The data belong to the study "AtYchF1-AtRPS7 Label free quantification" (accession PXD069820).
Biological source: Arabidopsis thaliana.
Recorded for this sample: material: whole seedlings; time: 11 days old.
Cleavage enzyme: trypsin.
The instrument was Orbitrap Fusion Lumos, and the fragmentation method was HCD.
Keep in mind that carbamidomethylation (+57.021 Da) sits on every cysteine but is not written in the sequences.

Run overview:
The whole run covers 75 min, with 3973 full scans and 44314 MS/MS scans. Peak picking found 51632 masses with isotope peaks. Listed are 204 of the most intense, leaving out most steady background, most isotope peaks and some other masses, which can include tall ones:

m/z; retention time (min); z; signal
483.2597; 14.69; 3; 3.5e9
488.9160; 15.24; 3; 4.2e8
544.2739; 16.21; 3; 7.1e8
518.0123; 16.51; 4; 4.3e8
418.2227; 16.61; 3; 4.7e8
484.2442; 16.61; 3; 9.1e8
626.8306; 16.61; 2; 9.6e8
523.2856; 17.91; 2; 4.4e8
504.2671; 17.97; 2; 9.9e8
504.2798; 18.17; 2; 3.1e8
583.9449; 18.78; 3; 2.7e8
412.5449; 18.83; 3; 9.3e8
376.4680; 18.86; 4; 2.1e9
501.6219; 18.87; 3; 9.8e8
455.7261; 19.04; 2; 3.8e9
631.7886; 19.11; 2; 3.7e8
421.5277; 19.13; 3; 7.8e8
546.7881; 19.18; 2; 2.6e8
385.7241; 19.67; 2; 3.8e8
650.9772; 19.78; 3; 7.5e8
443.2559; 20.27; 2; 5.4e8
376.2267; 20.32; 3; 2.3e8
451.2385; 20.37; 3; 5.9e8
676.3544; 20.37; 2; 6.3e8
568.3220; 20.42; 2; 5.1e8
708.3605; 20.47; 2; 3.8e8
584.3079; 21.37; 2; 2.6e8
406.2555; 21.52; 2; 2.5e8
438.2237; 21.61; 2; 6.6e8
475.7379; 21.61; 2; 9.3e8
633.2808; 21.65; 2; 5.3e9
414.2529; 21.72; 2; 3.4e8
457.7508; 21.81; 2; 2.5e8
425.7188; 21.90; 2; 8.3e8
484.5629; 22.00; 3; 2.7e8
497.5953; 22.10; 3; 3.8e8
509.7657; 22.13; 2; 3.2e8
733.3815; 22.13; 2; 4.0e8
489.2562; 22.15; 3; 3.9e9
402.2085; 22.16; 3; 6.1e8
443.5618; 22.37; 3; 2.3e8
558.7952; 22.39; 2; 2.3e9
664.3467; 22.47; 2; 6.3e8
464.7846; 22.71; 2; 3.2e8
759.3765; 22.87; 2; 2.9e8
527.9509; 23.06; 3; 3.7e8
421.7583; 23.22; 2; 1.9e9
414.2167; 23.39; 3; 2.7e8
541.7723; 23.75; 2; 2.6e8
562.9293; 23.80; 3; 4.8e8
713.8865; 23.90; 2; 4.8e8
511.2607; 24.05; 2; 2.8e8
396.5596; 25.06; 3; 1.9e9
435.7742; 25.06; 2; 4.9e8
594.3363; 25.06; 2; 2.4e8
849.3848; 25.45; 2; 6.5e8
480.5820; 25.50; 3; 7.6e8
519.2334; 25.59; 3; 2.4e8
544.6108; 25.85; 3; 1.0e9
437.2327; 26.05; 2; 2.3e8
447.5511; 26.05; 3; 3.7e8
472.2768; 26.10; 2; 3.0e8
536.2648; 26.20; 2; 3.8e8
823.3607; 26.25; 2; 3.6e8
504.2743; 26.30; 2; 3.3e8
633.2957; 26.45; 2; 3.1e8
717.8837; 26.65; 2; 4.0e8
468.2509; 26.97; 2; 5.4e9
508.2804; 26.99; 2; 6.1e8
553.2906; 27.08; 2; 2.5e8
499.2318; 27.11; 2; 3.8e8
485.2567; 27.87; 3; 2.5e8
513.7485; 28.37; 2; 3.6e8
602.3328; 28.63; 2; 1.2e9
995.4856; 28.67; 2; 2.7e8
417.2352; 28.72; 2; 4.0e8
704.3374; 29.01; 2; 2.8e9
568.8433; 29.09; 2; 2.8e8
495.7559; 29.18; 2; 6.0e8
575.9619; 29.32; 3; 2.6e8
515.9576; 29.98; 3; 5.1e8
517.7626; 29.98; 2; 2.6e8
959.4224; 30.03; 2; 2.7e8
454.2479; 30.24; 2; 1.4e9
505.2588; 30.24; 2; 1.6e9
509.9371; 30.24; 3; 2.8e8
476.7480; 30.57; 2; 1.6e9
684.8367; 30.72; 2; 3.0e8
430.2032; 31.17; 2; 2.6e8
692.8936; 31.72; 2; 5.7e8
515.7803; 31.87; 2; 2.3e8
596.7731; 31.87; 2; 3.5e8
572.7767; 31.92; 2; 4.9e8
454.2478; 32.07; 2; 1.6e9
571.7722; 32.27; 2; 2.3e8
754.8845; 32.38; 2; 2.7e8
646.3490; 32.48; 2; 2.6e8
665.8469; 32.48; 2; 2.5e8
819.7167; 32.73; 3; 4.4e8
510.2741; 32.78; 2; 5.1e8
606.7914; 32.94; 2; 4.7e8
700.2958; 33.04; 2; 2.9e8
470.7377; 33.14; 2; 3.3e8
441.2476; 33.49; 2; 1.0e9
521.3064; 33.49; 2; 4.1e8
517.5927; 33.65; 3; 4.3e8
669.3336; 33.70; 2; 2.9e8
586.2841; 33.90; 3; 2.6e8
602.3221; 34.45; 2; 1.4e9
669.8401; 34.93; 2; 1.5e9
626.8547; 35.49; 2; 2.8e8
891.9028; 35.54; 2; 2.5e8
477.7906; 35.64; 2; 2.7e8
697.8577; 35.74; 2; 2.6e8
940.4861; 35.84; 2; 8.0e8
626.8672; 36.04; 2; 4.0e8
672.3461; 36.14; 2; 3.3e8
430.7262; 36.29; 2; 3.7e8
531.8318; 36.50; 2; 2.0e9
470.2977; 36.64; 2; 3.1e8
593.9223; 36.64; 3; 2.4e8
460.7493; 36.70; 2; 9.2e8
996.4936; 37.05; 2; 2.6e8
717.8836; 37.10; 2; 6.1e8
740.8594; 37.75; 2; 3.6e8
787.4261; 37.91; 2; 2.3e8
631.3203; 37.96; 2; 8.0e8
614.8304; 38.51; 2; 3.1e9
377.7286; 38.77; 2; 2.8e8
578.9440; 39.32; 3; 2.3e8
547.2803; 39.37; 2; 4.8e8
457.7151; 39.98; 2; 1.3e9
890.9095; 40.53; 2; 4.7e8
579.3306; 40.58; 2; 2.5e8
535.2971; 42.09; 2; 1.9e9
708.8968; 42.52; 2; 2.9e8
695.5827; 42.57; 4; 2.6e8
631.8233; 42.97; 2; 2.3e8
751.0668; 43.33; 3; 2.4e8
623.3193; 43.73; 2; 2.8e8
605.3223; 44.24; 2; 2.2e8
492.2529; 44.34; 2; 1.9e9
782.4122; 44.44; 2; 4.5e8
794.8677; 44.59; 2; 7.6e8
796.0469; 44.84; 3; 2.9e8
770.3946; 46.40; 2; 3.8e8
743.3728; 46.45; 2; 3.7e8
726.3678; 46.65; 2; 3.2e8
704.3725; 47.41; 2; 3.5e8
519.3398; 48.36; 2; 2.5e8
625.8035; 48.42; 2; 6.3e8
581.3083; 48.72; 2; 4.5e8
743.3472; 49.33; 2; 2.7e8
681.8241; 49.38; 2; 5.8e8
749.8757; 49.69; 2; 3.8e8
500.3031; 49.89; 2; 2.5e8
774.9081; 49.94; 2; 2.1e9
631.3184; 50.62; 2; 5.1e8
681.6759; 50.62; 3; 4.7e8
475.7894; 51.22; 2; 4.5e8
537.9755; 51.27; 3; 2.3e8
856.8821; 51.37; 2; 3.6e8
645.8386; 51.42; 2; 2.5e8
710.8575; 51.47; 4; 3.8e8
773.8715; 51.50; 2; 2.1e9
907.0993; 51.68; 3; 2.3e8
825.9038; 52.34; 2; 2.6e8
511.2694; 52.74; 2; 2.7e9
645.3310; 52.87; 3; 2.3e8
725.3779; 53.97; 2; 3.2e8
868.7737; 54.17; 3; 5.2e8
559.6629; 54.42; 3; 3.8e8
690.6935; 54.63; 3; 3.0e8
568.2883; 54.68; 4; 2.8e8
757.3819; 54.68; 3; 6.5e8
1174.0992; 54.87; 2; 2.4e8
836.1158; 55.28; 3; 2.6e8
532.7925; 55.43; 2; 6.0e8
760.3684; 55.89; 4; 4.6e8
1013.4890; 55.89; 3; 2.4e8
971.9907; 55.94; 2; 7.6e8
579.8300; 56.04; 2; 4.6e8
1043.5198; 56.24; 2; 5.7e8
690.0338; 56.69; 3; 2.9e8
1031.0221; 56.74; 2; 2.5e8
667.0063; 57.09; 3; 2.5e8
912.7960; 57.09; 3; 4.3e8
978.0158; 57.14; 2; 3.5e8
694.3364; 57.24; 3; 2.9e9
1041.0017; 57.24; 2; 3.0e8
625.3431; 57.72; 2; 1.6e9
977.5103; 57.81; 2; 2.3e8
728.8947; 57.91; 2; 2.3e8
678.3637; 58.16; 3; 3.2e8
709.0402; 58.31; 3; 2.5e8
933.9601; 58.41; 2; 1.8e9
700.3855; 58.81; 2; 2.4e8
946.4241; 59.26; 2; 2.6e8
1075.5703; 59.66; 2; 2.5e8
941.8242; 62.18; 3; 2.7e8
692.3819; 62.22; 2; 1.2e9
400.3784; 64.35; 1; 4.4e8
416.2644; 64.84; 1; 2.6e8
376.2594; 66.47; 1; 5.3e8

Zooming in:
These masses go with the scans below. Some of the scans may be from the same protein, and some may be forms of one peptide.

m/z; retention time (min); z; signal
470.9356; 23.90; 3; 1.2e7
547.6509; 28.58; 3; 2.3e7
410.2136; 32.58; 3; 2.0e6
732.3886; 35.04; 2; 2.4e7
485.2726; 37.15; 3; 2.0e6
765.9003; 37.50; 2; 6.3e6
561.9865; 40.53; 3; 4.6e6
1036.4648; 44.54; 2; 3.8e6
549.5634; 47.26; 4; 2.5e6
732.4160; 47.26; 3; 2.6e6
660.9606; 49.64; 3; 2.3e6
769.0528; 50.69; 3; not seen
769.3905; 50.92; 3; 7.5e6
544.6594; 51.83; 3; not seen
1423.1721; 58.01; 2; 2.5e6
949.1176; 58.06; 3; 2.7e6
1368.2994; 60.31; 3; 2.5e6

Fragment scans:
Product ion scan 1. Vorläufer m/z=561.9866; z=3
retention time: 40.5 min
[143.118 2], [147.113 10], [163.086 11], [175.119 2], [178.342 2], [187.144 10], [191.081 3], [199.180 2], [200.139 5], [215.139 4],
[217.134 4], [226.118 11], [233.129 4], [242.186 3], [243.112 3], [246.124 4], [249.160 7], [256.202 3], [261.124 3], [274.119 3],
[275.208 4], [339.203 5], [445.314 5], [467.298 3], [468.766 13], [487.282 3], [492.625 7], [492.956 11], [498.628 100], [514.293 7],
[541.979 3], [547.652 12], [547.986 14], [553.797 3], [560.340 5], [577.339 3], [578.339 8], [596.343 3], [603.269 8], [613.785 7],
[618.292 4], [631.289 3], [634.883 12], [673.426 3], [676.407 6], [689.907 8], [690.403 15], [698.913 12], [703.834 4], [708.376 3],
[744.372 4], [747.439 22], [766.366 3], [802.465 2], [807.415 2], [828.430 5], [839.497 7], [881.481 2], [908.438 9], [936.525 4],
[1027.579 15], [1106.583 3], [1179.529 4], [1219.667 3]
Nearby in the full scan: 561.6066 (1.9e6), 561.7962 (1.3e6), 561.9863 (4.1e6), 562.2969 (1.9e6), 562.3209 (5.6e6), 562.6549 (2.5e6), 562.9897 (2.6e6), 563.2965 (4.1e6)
Matches: {"(carb)-FPQLKPQEIDGIKK": "high"}
Labelled peaks: 147.113 = y1 | 163.086 = a1 | 191.081 = b1 | 275.208 = y2 | 339.203 = int PQL | 445.314 = y4 | 467.298 = int PQLK | 498.628 = y13^3 | 514.293 = y9^2 | 560.340 = y5 | 578.339 = y10^2 | 634.883 = y11^2 | 673.426 = y6 | 689.907 = y12-18^2 | 690.403 = y12-17^2 | 698.913 = y12^2 | 747.439 = y13^2 | 802.465 = y7 | 1027.579 = y9

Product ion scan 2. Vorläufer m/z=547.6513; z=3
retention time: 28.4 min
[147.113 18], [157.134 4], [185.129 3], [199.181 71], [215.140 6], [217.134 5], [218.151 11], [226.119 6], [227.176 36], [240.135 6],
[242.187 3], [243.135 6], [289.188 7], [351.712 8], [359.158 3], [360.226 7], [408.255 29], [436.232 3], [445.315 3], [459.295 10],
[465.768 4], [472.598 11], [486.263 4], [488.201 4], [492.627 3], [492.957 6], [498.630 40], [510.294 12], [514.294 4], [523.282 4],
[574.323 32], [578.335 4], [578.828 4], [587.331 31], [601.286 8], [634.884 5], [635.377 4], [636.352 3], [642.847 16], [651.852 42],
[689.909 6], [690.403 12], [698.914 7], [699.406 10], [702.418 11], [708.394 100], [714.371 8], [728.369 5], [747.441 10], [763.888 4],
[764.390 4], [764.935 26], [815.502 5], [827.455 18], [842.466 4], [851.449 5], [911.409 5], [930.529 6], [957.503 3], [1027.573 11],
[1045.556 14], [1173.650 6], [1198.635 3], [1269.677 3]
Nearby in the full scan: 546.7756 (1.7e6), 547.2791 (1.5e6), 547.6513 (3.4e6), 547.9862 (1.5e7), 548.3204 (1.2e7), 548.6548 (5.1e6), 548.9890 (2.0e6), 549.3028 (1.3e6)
Against scan 1, the neutral mass is about 43.01 Da lighter. Shared peaks include that scan's y1, y4, y9, y9^2, y11^2, y12^2, y13^2 and y13^3.
Matches: {"FPQLKPQEIDGIKK": "high"}
Labelled peaks: 147.113 = y1 | 217.134 = a2 | 445.315 = y4 | 465.768 = y8^2 | 498.630 = y13^3 | 514.294 = y9^2 | 634.884 = y11^2 | 689.909 = y12-18^2 | 690.403 = y12-17^2 | 698.914 = y12^2 | 747.441 = y13^2 | 930.529 = y8 | 1027.573 = y9
Likely also present: LLIEKDDLKDVAAAK [z=3] - 218.151 = y2 | 227.176 = b2 | 289.188 = y3 | 360.226 = y4 | 459.295 = y5 | 574.323 = y6 | 702.418 = y7 | 815.502 = y8 | 827.455 = b7 | 1045.556 = y10 | 1173.650 = y11

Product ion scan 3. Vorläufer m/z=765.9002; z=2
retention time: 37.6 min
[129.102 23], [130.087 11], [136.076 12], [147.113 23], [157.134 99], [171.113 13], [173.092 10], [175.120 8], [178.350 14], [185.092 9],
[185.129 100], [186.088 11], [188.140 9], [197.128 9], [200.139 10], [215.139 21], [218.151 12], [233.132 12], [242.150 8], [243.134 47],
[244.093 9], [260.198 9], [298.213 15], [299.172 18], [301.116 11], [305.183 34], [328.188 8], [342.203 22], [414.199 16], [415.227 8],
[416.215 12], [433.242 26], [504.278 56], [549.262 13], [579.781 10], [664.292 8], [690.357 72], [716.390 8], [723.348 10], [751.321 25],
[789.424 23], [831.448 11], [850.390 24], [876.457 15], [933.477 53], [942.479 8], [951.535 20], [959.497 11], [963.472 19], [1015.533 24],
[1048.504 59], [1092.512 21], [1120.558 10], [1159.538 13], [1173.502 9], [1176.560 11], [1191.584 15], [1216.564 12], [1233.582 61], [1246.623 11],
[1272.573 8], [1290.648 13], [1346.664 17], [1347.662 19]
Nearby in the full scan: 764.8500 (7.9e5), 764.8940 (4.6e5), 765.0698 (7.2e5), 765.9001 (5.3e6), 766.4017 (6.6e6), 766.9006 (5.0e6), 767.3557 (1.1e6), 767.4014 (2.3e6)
Matches: {"AILGQDGSVWAQSAK": "very high"}
Labelled peaks: 129.102 = y1-18 | 130.087 = y1-17 | 147.113 = y1 | 157.134 = a2 | 171.113 = int LG | 185.129 = b2 | 186.088 = int GQ | 200.139 = y2-18 | 218.151 = y2 | 244.093 = int QD | 298.213 = b3 | 299.172 = int LGQ | 301.116 = int GQD | 305.183 = y3 | 414.199 = int LGQD | 415.227 = y4-18 | 416.215 = y4-17 | 433.242 = y4 | 504.278 = y5 | 579.781 = y11-18^2 | 690.357 = y6 | 789.424 = y7 | 876.457 = y8 | 933.477 = y9 | 1048.504 = y10 | 1159.538 = y11-17 | 1176.560 = y11 | 1216.564 = y12-17 | 1233.582 = y12 | 1346.664 = y13 | 1347.662 = y13 iso1

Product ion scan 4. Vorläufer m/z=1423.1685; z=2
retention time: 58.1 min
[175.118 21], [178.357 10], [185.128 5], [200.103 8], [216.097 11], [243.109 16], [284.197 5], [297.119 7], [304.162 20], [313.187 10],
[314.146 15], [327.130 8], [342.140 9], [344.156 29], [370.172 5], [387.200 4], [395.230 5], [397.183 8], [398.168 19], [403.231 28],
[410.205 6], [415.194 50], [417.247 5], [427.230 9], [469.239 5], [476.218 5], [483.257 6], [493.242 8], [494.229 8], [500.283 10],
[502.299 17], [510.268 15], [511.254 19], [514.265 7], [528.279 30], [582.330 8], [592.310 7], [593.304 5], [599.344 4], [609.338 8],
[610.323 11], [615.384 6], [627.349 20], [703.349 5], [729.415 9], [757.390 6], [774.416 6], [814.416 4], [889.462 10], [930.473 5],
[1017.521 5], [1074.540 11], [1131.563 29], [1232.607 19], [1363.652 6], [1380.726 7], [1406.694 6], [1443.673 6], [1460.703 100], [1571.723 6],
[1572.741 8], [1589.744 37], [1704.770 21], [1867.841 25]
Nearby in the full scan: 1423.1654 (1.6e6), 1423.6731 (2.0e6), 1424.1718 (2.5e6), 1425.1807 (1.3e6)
Matches: {"TNQALVFGFYDEPMTGGQCNLVVER": "very high"}
Labelled peaks: 175.118 = y1 | 185.128 = int AL | 200.103 = int QA | 216.097 = b2 | 243.109 = int NQ | 284.197 = int ALV | 304.162 = y2 | 313.187 = int QAL | 314.146 = int NQA | 327.130 = b3-17 | 344.156 = b3 | 387.200 = a4 | 397.183 = b4-18 | 398.168 = b4-17 | 403.231 = y3 | 415.194 = b4 | 417.247 = int LVFG | 427.230 = int NQAL | 500.283 = a5 | 502.299 = y4 | 510.268 = b5-18 | 511.254 = b5-17 | 528.279 = b5 | 609.338 = b6-18 | 610.323 = b6-17 | 615.384 = y5 | 627.349 = b6 | 757.390 = b7-17 | 774.416 = b7 | 814.416 = b8-17 | 889.462 = y7 | 1017.521 = y8 | 1074.540 = y9 | 1131.563 = y10 | 1232.607 = y11 | 1363.652 = y12 | 1443.673 = y13-17 | 1460.703 = y13 | 1571.723 = y14-18 | 1589.744 = y14 | 1704.770 = y15 | 1867.841 = y16

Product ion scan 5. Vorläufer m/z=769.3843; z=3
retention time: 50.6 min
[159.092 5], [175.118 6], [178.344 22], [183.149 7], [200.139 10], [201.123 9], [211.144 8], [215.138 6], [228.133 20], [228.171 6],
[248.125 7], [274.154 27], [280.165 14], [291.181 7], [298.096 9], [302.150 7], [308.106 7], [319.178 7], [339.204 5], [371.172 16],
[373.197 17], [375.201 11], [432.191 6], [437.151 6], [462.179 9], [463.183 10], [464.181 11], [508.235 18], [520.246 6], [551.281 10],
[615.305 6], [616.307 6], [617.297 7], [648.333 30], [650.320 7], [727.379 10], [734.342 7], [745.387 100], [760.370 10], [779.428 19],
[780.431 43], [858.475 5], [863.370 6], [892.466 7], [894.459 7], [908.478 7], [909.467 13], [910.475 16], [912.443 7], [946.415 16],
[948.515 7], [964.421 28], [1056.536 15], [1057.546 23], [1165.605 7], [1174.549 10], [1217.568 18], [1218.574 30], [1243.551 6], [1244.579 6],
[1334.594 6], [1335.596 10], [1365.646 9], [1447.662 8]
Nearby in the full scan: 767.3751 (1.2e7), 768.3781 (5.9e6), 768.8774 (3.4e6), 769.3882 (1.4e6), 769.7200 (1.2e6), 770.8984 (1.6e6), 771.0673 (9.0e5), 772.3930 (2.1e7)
Matches: {"HCPLPEETPLCLIPPPSGYK as its M+1 isotope": "very high"}
Labelled peaks: 298.096 = b2 | 371.172 = int CPL | 373.197 = y7^2 | 432.191 = b7^2 | 508.235 = b4 | 551.281 = y5 | 648.333 = y6 | 727.379 = y7-18 | 734.342 = b6 | 745.387 = y7 | 858.475 = y8 | 863.370 = b7 | 946.415 = b8-18 | 964.421 = b8 | 1174.549 = b10 | 1334.594 = b11 | 1335.596 = b11 iso1 | 1447.662 = b12

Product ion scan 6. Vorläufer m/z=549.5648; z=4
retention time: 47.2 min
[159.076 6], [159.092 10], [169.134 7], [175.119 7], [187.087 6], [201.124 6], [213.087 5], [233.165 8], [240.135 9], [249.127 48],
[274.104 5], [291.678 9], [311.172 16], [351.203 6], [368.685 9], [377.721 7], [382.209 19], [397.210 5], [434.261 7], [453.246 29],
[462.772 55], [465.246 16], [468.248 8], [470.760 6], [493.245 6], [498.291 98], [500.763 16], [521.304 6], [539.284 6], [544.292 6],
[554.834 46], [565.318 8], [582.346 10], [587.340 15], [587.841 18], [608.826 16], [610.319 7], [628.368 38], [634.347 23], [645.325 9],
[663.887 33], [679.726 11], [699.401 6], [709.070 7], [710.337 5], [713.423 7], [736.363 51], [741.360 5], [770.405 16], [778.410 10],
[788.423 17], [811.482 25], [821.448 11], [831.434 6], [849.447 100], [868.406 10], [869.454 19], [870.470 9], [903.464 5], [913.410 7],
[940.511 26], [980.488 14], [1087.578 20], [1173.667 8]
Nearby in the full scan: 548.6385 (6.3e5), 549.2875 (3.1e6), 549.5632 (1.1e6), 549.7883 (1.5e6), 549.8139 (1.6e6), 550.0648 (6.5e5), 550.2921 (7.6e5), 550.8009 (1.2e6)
Matches: {"ASGTEKPVVAFIAGLTAPPGRR": "very high"}
Labelled peaks: 159.076 = b2 | 175.119 = y1 | 291.678 = y5^2 | 377.721 = y7^2 | 434.261 = y8^2 | 462.772 = y9^2 | 470.760 = b10^2 | 498.291 = y10^2 | 544.292 = b11^2 | 554.834 = y11^2 | 565.318 = y5-17 | 582.346 = y5 | 628.368 = y12^2 | 663.887 = y13^2 | 679.726 = y20^3 | 713.423 = y14^2 | 770.405 = b8 | 811.482 = y16^2 | 940.511 = b10 | 1087.578 = b11
Likely also present: APAAAAPEGLMV [z=2] - 240.135 = b3 | 249.127 = y2 | 311.172 = b4 | 382.209 = b5 | 453.246 = b6 | 645.325 = y6 | 736.363 = b9 | 849.447 = b10 | 980.488 = b11

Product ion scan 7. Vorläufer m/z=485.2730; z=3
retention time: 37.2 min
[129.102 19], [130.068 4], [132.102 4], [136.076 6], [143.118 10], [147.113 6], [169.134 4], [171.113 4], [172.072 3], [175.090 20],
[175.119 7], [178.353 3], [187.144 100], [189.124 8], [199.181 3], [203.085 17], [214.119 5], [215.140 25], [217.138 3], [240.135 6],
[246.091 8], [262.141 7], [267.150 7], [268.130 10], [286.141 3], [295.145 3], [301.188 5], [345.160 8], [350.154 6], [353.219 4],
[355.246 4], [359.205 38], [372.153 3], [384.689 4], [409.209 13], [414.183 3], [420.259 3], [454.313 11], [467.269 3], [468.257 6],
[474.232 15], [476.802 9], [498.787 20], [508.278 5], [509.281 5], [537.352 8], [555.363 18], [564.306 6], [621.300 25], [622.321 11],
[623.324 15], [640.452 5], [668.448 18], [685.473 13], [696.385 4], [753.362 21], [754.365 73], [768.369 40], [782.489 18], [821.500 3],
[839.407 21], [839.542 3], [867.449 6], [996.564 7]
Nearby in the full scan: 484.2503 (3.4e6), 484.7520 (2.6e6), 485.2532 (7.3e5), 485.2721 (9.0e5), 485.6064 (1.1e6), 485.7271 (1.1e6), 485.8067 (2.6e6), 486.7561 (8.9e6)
Matches: {"(carb)-IGIMPGYIHKPGK": "very low"}
Labelled peaks: 129.102 = a1 | 136.076 = Y immonium | 147.113 = y1 | 214.119 = b2 | 301.188 = y3 | 498.787 = y9^2 | 564.306 = y10^2 | 996.564 = y9

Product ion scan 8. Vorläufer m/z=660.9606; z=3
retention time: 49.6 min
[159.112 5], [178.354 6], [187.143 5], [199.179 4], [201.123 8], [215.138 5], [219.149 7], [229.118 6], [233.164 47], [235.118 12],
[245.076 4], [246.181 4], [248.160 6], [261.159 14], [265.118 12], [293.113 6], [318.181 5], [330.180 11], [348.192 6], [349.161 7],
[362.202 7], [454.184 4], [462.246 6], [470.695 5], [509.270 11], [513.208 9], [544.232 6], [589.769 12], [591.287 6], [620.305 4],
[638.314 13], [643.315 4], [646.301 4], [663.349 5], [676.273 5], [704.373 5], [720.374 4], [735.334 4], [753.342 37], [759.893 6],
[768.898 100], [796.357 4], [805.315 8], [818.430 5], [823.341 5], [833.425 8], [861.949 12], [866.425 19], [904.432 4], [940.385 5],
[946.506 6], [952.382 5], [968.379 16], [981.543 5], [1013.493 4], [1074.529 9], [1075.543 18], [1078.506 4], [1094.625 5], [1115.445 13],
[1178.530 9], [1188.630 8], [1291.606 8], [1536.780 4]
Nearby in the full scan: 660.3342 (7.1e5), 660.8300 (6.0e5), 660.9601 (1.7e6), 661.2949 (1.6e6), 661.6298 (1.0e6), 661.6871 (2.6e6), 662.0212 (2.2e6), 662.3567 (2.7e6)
Matches: {"YEPHYDYFLDEFNTK": "very high"}
Labelled peaks: 248.160 = y2 | 265.118 = a2 | 293.113 = b2 | 362.202 = y3 | 509.270 = y4 | 513.208 = int PHYD | 620.305 = y5-18 | 638.314 = y5 | 646.301 = y10^2 | 676.273 = int PHYDY | 735.334 = y6-18 | 753.342 = y6 | 796.357 = y12^2 | 805.315 = b6 | 823.341 = int PHYDYF | 866.425 = y7 | 940.385 = a7 | 968.379 = b7 | 1013.493 = y8 | 1115.445 = b8

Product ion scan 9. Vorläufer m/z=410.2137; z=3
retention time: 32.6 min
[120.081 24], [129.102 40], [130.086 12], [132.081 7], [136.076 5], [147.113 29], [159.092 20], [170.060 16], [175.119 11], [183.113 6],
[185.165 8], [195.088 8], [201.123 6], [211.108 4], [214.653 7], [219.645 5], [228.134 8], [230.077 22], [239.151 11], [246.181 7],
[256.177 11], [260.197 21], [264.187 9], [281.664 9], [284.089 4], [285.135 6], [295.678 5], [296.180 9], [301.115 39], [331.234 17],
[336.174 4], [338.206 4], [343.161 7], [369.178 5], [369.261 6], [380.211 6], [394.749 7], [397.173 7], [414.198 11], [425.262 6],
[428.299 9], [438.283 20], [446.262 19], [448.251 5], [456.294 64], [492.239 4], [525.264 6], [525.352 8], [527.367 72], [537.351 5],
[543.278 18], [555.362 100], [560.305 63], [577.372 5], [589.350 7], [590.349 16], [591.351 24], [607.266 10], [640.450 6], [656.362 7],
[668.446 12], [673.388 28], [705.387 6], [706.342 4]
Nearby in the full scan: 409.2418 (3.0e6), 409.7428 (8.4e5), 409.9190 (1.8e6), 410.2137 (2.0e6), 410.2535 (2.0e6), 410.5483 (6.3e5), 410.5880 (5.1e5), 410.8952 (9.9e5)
Matches: {"WFHVHEFKV": "low"}
Labelled peaks: 120.081 = F immonium | 159.092 = W immonium | 246.181 = y2 | 448.251 = y7^2 | 492.239 = b7^2
Likely also present: VRISVLNDALK [z=3] - 147.113 = y1 | 256.177 = b2 | 260.197 = y2 | 331.234 = y3 | 369.261 = b3 | 446.262 = y4 | 456.294 = b4 | 555.362 = b5 | 560.305 = y5 | 668.446 = b6 | 673.388 = y6

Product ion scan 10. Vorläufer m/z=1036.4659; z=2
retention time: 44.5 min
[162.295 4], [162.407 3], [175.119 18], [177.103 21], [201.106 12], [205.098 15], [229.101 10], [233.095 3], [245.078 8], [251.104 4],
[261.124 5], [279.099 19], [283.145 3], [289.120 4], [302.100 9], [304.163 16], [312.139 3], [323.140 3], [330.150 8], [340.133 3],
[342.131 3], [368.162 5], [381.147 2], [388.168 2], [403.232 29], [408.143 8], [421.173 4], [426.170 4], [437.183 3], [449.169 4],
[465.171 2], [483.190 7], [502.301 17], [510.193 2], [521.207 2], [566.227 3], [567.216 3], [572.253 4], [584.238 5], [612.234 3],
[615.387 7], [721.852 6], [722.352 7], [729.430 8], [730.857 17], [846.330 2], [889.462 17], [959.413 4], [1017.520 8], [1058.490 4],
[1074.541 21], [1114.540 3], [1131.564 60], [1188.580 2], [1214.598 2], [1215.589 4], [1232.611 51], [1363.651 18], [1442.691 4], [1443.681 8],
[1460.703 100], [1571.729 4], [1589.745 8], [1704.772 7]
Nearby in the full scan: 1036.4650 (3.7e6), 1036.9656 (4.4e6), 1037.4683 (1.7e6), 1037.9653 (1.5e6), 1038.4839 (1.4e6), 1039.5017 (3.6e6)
Relative to scan 4, the neutral mass is about 773.41 Da lighter. Recurring here: that scan's y8, y9, y10, y11, y12, y13, y14 and y15.
Matches: {"GFYDEPMTGGQCNLVVER": "very high"}
Labelled peaks: 175.119 = y1 | 177.103 = a2 | 201.106 = int PM-28 | 205.098 = b2 | 229.101 = int PM | 233.095 = int MT | 245.078 = int DE | 251.104 = int YD-28 | 279.099 = int YD | 304.163 = y2 | 312.139 = int PMT-18 | 330.150 = int PMT | 342.131 = int DEP | 368.162 = b3 | 388.168 = int CNL | 403.232 = y3 | 408.143 = int YDE | 426.170 = int FYD | 483.190 = b4 | 502.301 = y4 | 572.253 = int PMTGGQ | 584.238 = a5 | 612.234 = b5 | 615.387 = y5 | 721.852 = y13-18^2 | 722.352 = y13-18^2 iso1 | 729.430 = y6 | 730.857 = y13^2 | 889.462 = y7 | 1017.520 = y8 | 1074.541 = y9 | 1114.540 = y10-17 | 1131.564 = y10 | 1214.598 = y11-18 | 1215.589 = y11-17 | 1232.611 = y11 | 1363.651 = y12 | 1442.691 = y13-18 | 1443.681 = y13-17 | 1460.703 = y13 | 1571.729 = y14-18 | 1589.745 = y14 | 1704.772 = y15

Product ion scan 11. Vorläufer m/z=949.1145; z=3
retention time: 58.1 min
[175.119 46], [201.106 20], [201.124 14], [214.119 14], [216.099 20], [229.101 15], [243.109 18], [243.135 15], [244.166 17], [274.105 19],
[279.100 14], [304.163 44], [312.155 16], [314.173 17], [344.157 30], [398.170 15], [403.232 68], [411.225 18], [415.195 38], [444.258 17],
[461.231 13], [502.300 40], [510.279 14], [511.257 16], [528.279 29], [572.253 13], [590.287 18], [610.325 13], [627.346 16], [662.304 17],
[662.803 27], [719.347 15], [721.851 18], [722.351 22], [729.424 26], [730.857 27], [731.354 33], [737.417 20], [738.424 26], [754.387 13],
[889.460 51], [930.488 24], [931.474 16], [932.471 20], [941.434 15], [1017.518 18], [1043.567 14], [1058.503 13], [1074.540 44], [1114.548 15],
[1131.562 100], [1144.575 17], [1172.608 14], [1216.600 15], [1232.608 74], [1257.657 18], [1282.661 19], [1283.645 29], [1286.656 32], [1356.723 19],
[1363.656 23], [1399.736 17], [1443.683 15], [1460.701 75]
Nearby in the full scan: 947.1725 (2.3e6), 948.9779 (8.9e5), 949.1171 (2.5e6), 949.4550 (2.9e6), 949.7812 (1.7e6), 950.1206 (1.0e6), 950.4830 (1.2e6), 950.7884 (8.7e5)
Same neutral mass as scan 4, at another charge and at about the same time. Recurring here: that scan's y4, y7, y8, y9, y10, y11, y12 and y13.
Matches: {"TNQALVFGFYDEPMTGGQCNLVVER": "very high"}
Labelled peaks: 175.119 = y1 | 201.106 = int PM-28 | 216.099 = b2 | 229.101 = int PM | 243.109 = int NQ | 279.100 = int YD | 304.163 = y2 | 344.157 = b3 | 398.170 = b4-17 | 403.232 = y3 | 415.195 = b4 | 502.300 = y4 | 511.257 = b5-17 | 528.279 = b5 | 572.253 = int PMTGGQ | 610.325 = b6-17 | 627.346 = b6 | 721.851 = y13-18^2 | 722.351 = y13-18^2 iso1 | 729.424 = y6 | 730.857 = y13^2 | 731.354 = y13^2 iso1 | 889.460 = y7 | 1017.518 = y8 | 1074.540 = y9 | 1131.562 = y10 | 1232.608 = y11 | 1363.656 = y12 | 1443.683 = y13-17 | 1460.701 = y13

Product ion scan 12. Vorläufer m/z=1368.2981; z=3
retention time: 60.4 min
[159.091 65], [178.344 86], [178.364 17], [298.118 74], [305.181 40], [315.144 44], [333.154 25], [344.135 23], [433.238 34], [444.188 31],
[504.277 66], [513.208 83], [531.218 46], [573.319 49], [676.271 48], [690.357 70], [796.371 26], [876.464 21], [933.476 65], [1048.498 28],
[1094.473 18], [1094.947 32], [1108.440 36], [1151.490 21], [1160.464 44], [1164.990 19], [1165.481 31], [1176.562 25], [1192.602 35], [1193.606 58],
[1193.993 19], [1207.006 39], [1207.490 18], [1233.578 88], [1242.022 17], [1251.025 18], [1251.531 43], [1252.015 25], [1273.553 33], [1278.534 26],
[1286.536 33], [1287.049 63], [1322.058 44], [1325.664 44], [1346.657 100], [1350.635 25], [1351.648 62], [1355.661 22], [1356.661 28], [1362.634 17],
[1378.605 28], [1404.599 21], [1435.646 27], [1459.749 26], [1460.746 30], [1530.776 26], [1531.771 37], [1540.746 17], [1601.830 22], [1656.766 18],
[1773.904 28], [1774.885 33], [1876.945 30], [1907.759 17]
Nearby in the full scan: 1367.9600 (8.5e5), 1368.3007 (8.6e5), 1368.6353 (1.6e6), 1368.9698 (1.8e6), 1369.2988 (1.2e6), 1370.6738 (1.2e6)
Matches: no confident match

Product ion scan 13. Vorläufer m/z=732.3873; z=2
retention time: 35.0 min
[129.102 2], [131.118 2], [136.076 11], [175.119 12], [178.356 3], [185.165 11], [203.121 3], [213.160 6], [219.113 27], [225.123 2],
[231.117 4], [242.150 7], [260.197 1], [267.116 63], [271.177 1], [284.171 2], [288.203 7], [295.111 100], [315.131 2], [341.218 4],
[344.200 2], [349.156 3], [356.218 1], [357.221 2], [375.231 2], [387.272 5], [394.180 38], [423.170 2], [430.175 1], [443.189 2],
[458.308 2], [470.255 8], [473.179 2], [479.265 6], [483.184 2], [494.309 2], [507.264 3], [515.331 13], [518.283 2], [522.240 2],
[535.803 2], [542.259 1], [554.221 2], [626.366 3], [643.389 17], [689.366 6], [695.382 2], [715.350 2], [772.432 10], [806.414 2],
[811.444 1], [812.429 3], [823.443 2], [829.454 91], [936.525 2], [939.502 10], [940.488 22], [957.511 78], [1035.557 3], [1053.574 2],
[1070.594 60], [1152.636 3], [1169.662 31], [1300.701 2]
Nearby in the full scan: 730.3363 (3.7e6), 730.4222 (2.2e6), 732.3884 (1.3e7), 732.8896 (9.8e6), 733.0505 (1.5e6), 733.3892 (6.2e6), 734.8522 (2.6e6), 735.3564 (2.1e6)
Matches: {"YMVIQGEQGAVIR": "very high"}
Labelled peaks: 136.076 = Y immonium | 175.119 = y1 | 185.165 = int VI-28 | 203.121 = int MV-28 | 213.160 = int VI | 231.117 = int MV | 242.150 = int IQ | 267.116 = a2 | 271.177 = y2-17 | 288.203 = y2 | 295.111 = b2 | 315.131 = int QGE | 341.218 = int VIQ | 344.200 = int MVI | 387.272 = y3 | 394.180 = b3 | 443.189 = int QGEQ | 458.308 = y4 | 470.255 = y9-18^2 | 479.265 = y9^2 | 507.264 = b4 | 515.331 = y5 | 535.803 = y10^2 | 626.366 = y6-17 | 643.389 = y6 | 772.432 = y7 | 811.444 = y8-18 | 812.429 = y8-17 | 829.454 = y8 | 939.502 = y9-18 | 940.488 = y9-17 | 957.511 = y9 | 1053.574 = y10-17 | 1070.594 = y10 | 1152.636 = y11-17 | 1169.662 = y11 | 1300.701 = y12

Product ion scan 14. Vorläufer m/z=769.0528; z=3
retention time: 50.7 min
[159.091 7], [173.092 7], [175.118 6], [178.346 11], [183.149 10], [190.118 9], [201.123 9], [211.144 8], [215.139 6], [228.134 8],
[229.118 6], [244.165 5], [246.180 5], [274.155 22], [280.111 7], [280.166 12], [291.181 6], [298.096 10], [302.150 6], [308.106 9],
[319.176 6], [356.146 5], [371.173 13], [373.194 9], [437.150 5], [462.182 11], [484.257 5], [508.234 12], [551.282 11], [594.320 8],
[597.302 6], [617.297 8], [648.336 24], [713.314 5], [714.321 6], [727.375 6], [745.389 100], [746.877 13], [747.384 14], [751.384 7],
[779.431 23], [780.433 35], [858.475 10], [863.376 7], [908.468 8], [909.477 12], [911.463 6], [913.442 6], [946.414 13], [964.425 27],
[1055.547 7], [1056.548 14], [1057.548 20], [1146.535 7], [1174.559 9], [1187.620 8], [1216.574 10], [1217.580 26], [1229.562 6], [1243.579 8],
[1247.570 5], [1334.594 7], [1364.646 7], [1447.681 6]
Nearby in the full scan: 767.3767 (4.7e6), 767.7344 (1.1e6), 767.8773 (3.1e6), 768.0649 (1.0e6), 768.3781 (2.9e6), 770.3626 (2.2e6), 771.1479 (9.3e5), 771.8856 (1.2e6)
Matches: {"HCPLPEETPLCLIPPPSGYK": "very high"}
Labelled peaks: 298.096 = b2 | 356.146 = int PEE | 371.173 = int CPL | 373.194 = y7^2 | 484.257 = int PLCL | 508.234 = b4 | 551.282 = y5 | 648.336 = y6 | 727.375 = y7-18 | 745.389 = y7 | 858.475 = y8 | 863.376 = b7 | 946.414 = b8-18 | 964.425 = b8 | 1174.559 = b10 | 1334.594 = b11 | 1447.681 = b12

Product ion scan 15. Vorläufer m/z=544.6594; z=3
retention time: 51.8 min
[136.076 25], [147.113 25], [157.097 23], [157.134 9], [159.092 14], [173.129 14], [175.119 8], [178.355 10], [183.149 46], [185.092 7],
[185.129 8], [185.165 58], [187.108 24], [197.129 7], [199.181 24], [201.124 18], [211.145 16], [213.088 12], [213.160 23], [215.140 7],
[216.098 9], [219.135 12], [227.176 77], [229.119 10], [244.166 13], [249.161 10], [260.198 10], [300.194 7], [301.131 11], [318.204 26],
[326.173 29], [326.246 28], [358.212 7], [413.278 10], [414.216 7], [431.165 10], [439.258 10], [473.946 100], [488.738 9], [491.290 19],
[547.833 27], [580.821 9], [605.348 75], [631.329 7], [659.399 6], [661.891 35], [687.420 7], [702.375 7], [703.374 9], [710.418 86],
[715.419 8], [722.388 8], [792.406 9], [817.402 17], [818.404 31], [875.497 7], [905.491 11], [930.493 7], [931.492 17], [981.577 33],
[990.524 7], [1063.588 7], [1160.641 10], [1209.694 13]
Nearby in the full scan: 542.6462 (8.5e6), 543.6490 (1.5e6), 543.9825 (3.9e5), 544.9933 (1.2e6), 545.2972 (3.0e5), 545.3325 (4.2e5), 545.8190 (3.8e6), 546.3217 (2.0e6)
Matches: {"LVPIDLPNRPAWLK": "very high"}
Labelled peaks: 147.113 = y1 | 159.092 = W immonium | 185.165 = a2 | 213.160 = b2 | 260.198 = y2 | 326.173 = int PID | 439.258 = int PIDL | 473.946 = y12^3 | 491.290 = y8^2 | 547.833 = y9^2 | 605.348 = y10^2 | 661.891 = y11^2 | 710.418 = y12^2 | 981.577 = y8 | 1209.694 = y10

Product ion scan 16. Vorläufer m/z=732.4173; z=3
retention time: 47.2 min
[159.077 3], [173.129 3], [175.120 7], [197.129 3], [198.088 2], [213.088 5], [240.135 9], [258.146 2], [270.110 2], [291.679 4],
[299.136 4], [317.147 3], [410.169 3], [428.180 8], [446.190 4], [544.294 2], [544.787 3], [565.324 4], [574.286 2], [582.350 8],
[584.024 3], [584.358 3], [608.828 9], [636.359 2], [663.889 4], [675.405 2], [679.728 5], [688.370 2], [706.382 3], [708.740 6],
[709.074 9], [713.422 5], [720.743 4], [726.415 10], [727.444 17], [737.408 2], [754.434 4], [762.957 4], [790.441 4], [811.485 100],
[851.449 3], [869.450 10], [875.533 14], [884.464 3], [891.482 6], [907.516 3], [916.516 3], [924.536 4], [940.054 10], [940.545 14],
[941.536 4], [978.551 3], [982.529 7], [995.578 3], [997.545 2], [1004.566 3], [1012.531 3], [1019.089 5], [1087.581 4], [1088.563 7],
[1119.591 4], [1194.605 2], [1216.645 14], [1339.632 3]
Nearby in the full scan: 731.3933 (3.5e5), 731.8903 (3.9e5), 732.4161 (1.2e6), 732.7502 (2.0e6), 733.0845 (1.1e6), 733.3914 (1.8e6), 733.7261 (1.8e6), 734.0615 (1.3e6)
Same neutral mass as scan 6, in a different charge state and at about the same time. Shared peaks include that scan's b11^2, y1, y5, y5^2, y13^2, y14^2, y16^2 and y20^3.
Matches: {"ASGTEKPVVAFIAGLTAPPGRR": "very high"}
Labelled peaks: 159.077 = b2 | 175.120 = y1 | 197.129 = int PV | 198.088 = b3-18 | 240.135 = int EK-18 | 258.146 = int EK | 291.679 = y5^2 | 299.136 = b4-18 | 317.147 = b4 | 428.180 = b5-18 | 446.190 = b5 | 544.294 = b11^2 | 565.324 = y5-17 | 574.286 = b6 | 582.350 = y5 | 636.359 = b13^2 | 663.889 = y13^2 | 679.728 = y20^3 | 708.740 = y21^3 | 709.074 = y21^3 iso1 | 713.422 = y14^2 | 726.415 = parent-18^3 | 737.408 = y7-17 | 754.434 = y7 | 762.957 = y15^2 | 811.485 = y16^2 | 875.533 = y17^2 | 907.516 = y9-17 | 924.536 = y9 | 940.054 = y18^2 | 978.551 = y10-17 | 995.578 = y10 | 1019.089 = y20^2 | 1087.581 = b11

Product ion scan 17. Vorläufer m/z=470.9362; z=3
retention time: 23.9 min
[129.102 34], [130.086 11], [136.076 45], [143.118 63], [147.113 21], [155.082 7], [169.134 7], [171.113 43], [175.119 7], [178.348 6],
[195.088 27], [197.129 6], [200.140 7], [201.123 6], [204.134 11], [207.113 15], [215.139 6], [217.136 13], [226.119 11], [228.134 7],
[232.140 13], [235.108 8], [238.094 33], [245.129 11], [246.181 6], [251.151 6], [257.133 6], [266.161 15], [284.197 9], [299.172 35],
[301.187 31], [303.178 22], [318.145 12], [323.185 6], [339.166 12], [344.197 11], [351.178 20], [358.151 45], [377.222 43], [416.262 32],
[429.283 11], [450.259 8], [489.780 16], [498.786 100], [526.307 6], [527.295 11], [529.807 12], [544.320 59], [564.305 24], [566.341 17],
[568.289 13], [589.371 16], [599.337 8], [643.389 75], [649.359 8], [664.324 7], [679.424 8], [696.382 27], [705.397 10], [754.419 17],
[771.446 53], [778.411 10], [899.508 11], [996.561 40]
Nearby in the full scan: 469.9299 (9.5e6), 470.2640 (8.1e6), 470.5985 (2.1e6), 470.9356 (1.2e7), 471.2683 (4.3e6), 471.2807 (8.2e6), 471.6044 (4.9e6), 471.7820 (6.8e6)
Matches: {"IGIMPGYIHKPGK": "very high"}
Labelled peaks: 129.102 = y1-18 | 130.086 = y1-17 | 136.076 = Y immonium | 143.118 = a2 | 147.113 = y1 | 171.113 = b2 | 204.134 = y2 | 284.197 = b3 | 301.187 = y3 | 318.145 = int PGY | 429.283 = y4 | 450.259 = y8^2 | 498.786 = y9^2 | 564.305 = y10^2 | 566.341 = y5 | 568.289 = int PGYIH | 649.359 = y12^2 | 679.424 = y6 | 696.382 = int PGYIHK | 899.508 = y8 | 996.561 = y9

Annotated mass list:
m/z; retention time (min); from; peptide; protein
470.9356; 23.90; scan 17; IGIMPGYIHKPGK; At5g08300 (or a close relative)
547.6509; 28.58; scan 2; FPQLKPQEIDGIKK; PRF1
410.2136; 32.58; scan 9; WFHVHEFKV (only a guess); P4H5, if the peptide is right
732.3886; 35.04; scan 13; YMVIQGEQGAVIR; PRF1
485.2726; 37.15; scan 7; (carb)-IGIMPGYIHKPGK (only a guess); At5g08300 (or a close relative), if the peptide is right
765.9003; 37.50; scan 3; AILGQDGSVWAQSAK; PRF1
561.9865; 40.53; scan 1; (carb)-FPQLKPQEIDGIKK; PRF1
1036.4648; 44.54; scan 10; GFYDEPMTGGQCNLVVER; PRF1
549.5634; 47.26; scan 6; ASGTEKPVVAFIAGLTAPPGRR; At5g08300
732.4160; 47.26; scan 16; ASGTEKPVVAFIAGLTAPPGRR; At5g08300
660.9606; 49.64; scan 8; YEPHYDYFLDEFNTK; P4H5
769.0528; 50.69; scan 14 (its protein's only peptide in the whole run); HCPLPEETPLCLIPPPSGYK; QUA3 (rests on one peptide)
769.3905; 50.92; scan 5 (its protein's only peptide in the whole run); HCPLPEETPLCLIPPPSGYK as its M+1 isotope; QUA3 (rests on one peptide)
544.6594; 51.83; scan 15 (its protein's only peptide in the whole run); LVPIDLPNRPAWLK; GSTL1 (rests on one peptide)
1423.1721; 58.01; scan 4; TNQALVFGFYDEPMTGGQCNLVVER; PRF1
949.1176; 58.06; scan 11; TNQALVFGFYDEPMTGGQCNLVVER; PRF1
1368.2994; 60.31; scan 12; unlabelled; -

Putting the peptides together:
- Scans 1, 2, 3, 4, 10, 11 and 13: 5 peptides of Profilin-1 (PRF1, Q42449). These scans cover residues 24-52, 72-84 and 97-121 of its 131 residues.
- Scans 6, 16 and 17: 2 peptides of Succinate--CoA ligase [ADP-forming] subunit alpha-1, mitochondrial (At5g08300, P68209). These scans cover residues 185-197 and 274-295 of its 347 residues. 1 of the peptides could also come from a close relative. Scan 7 may belong here too.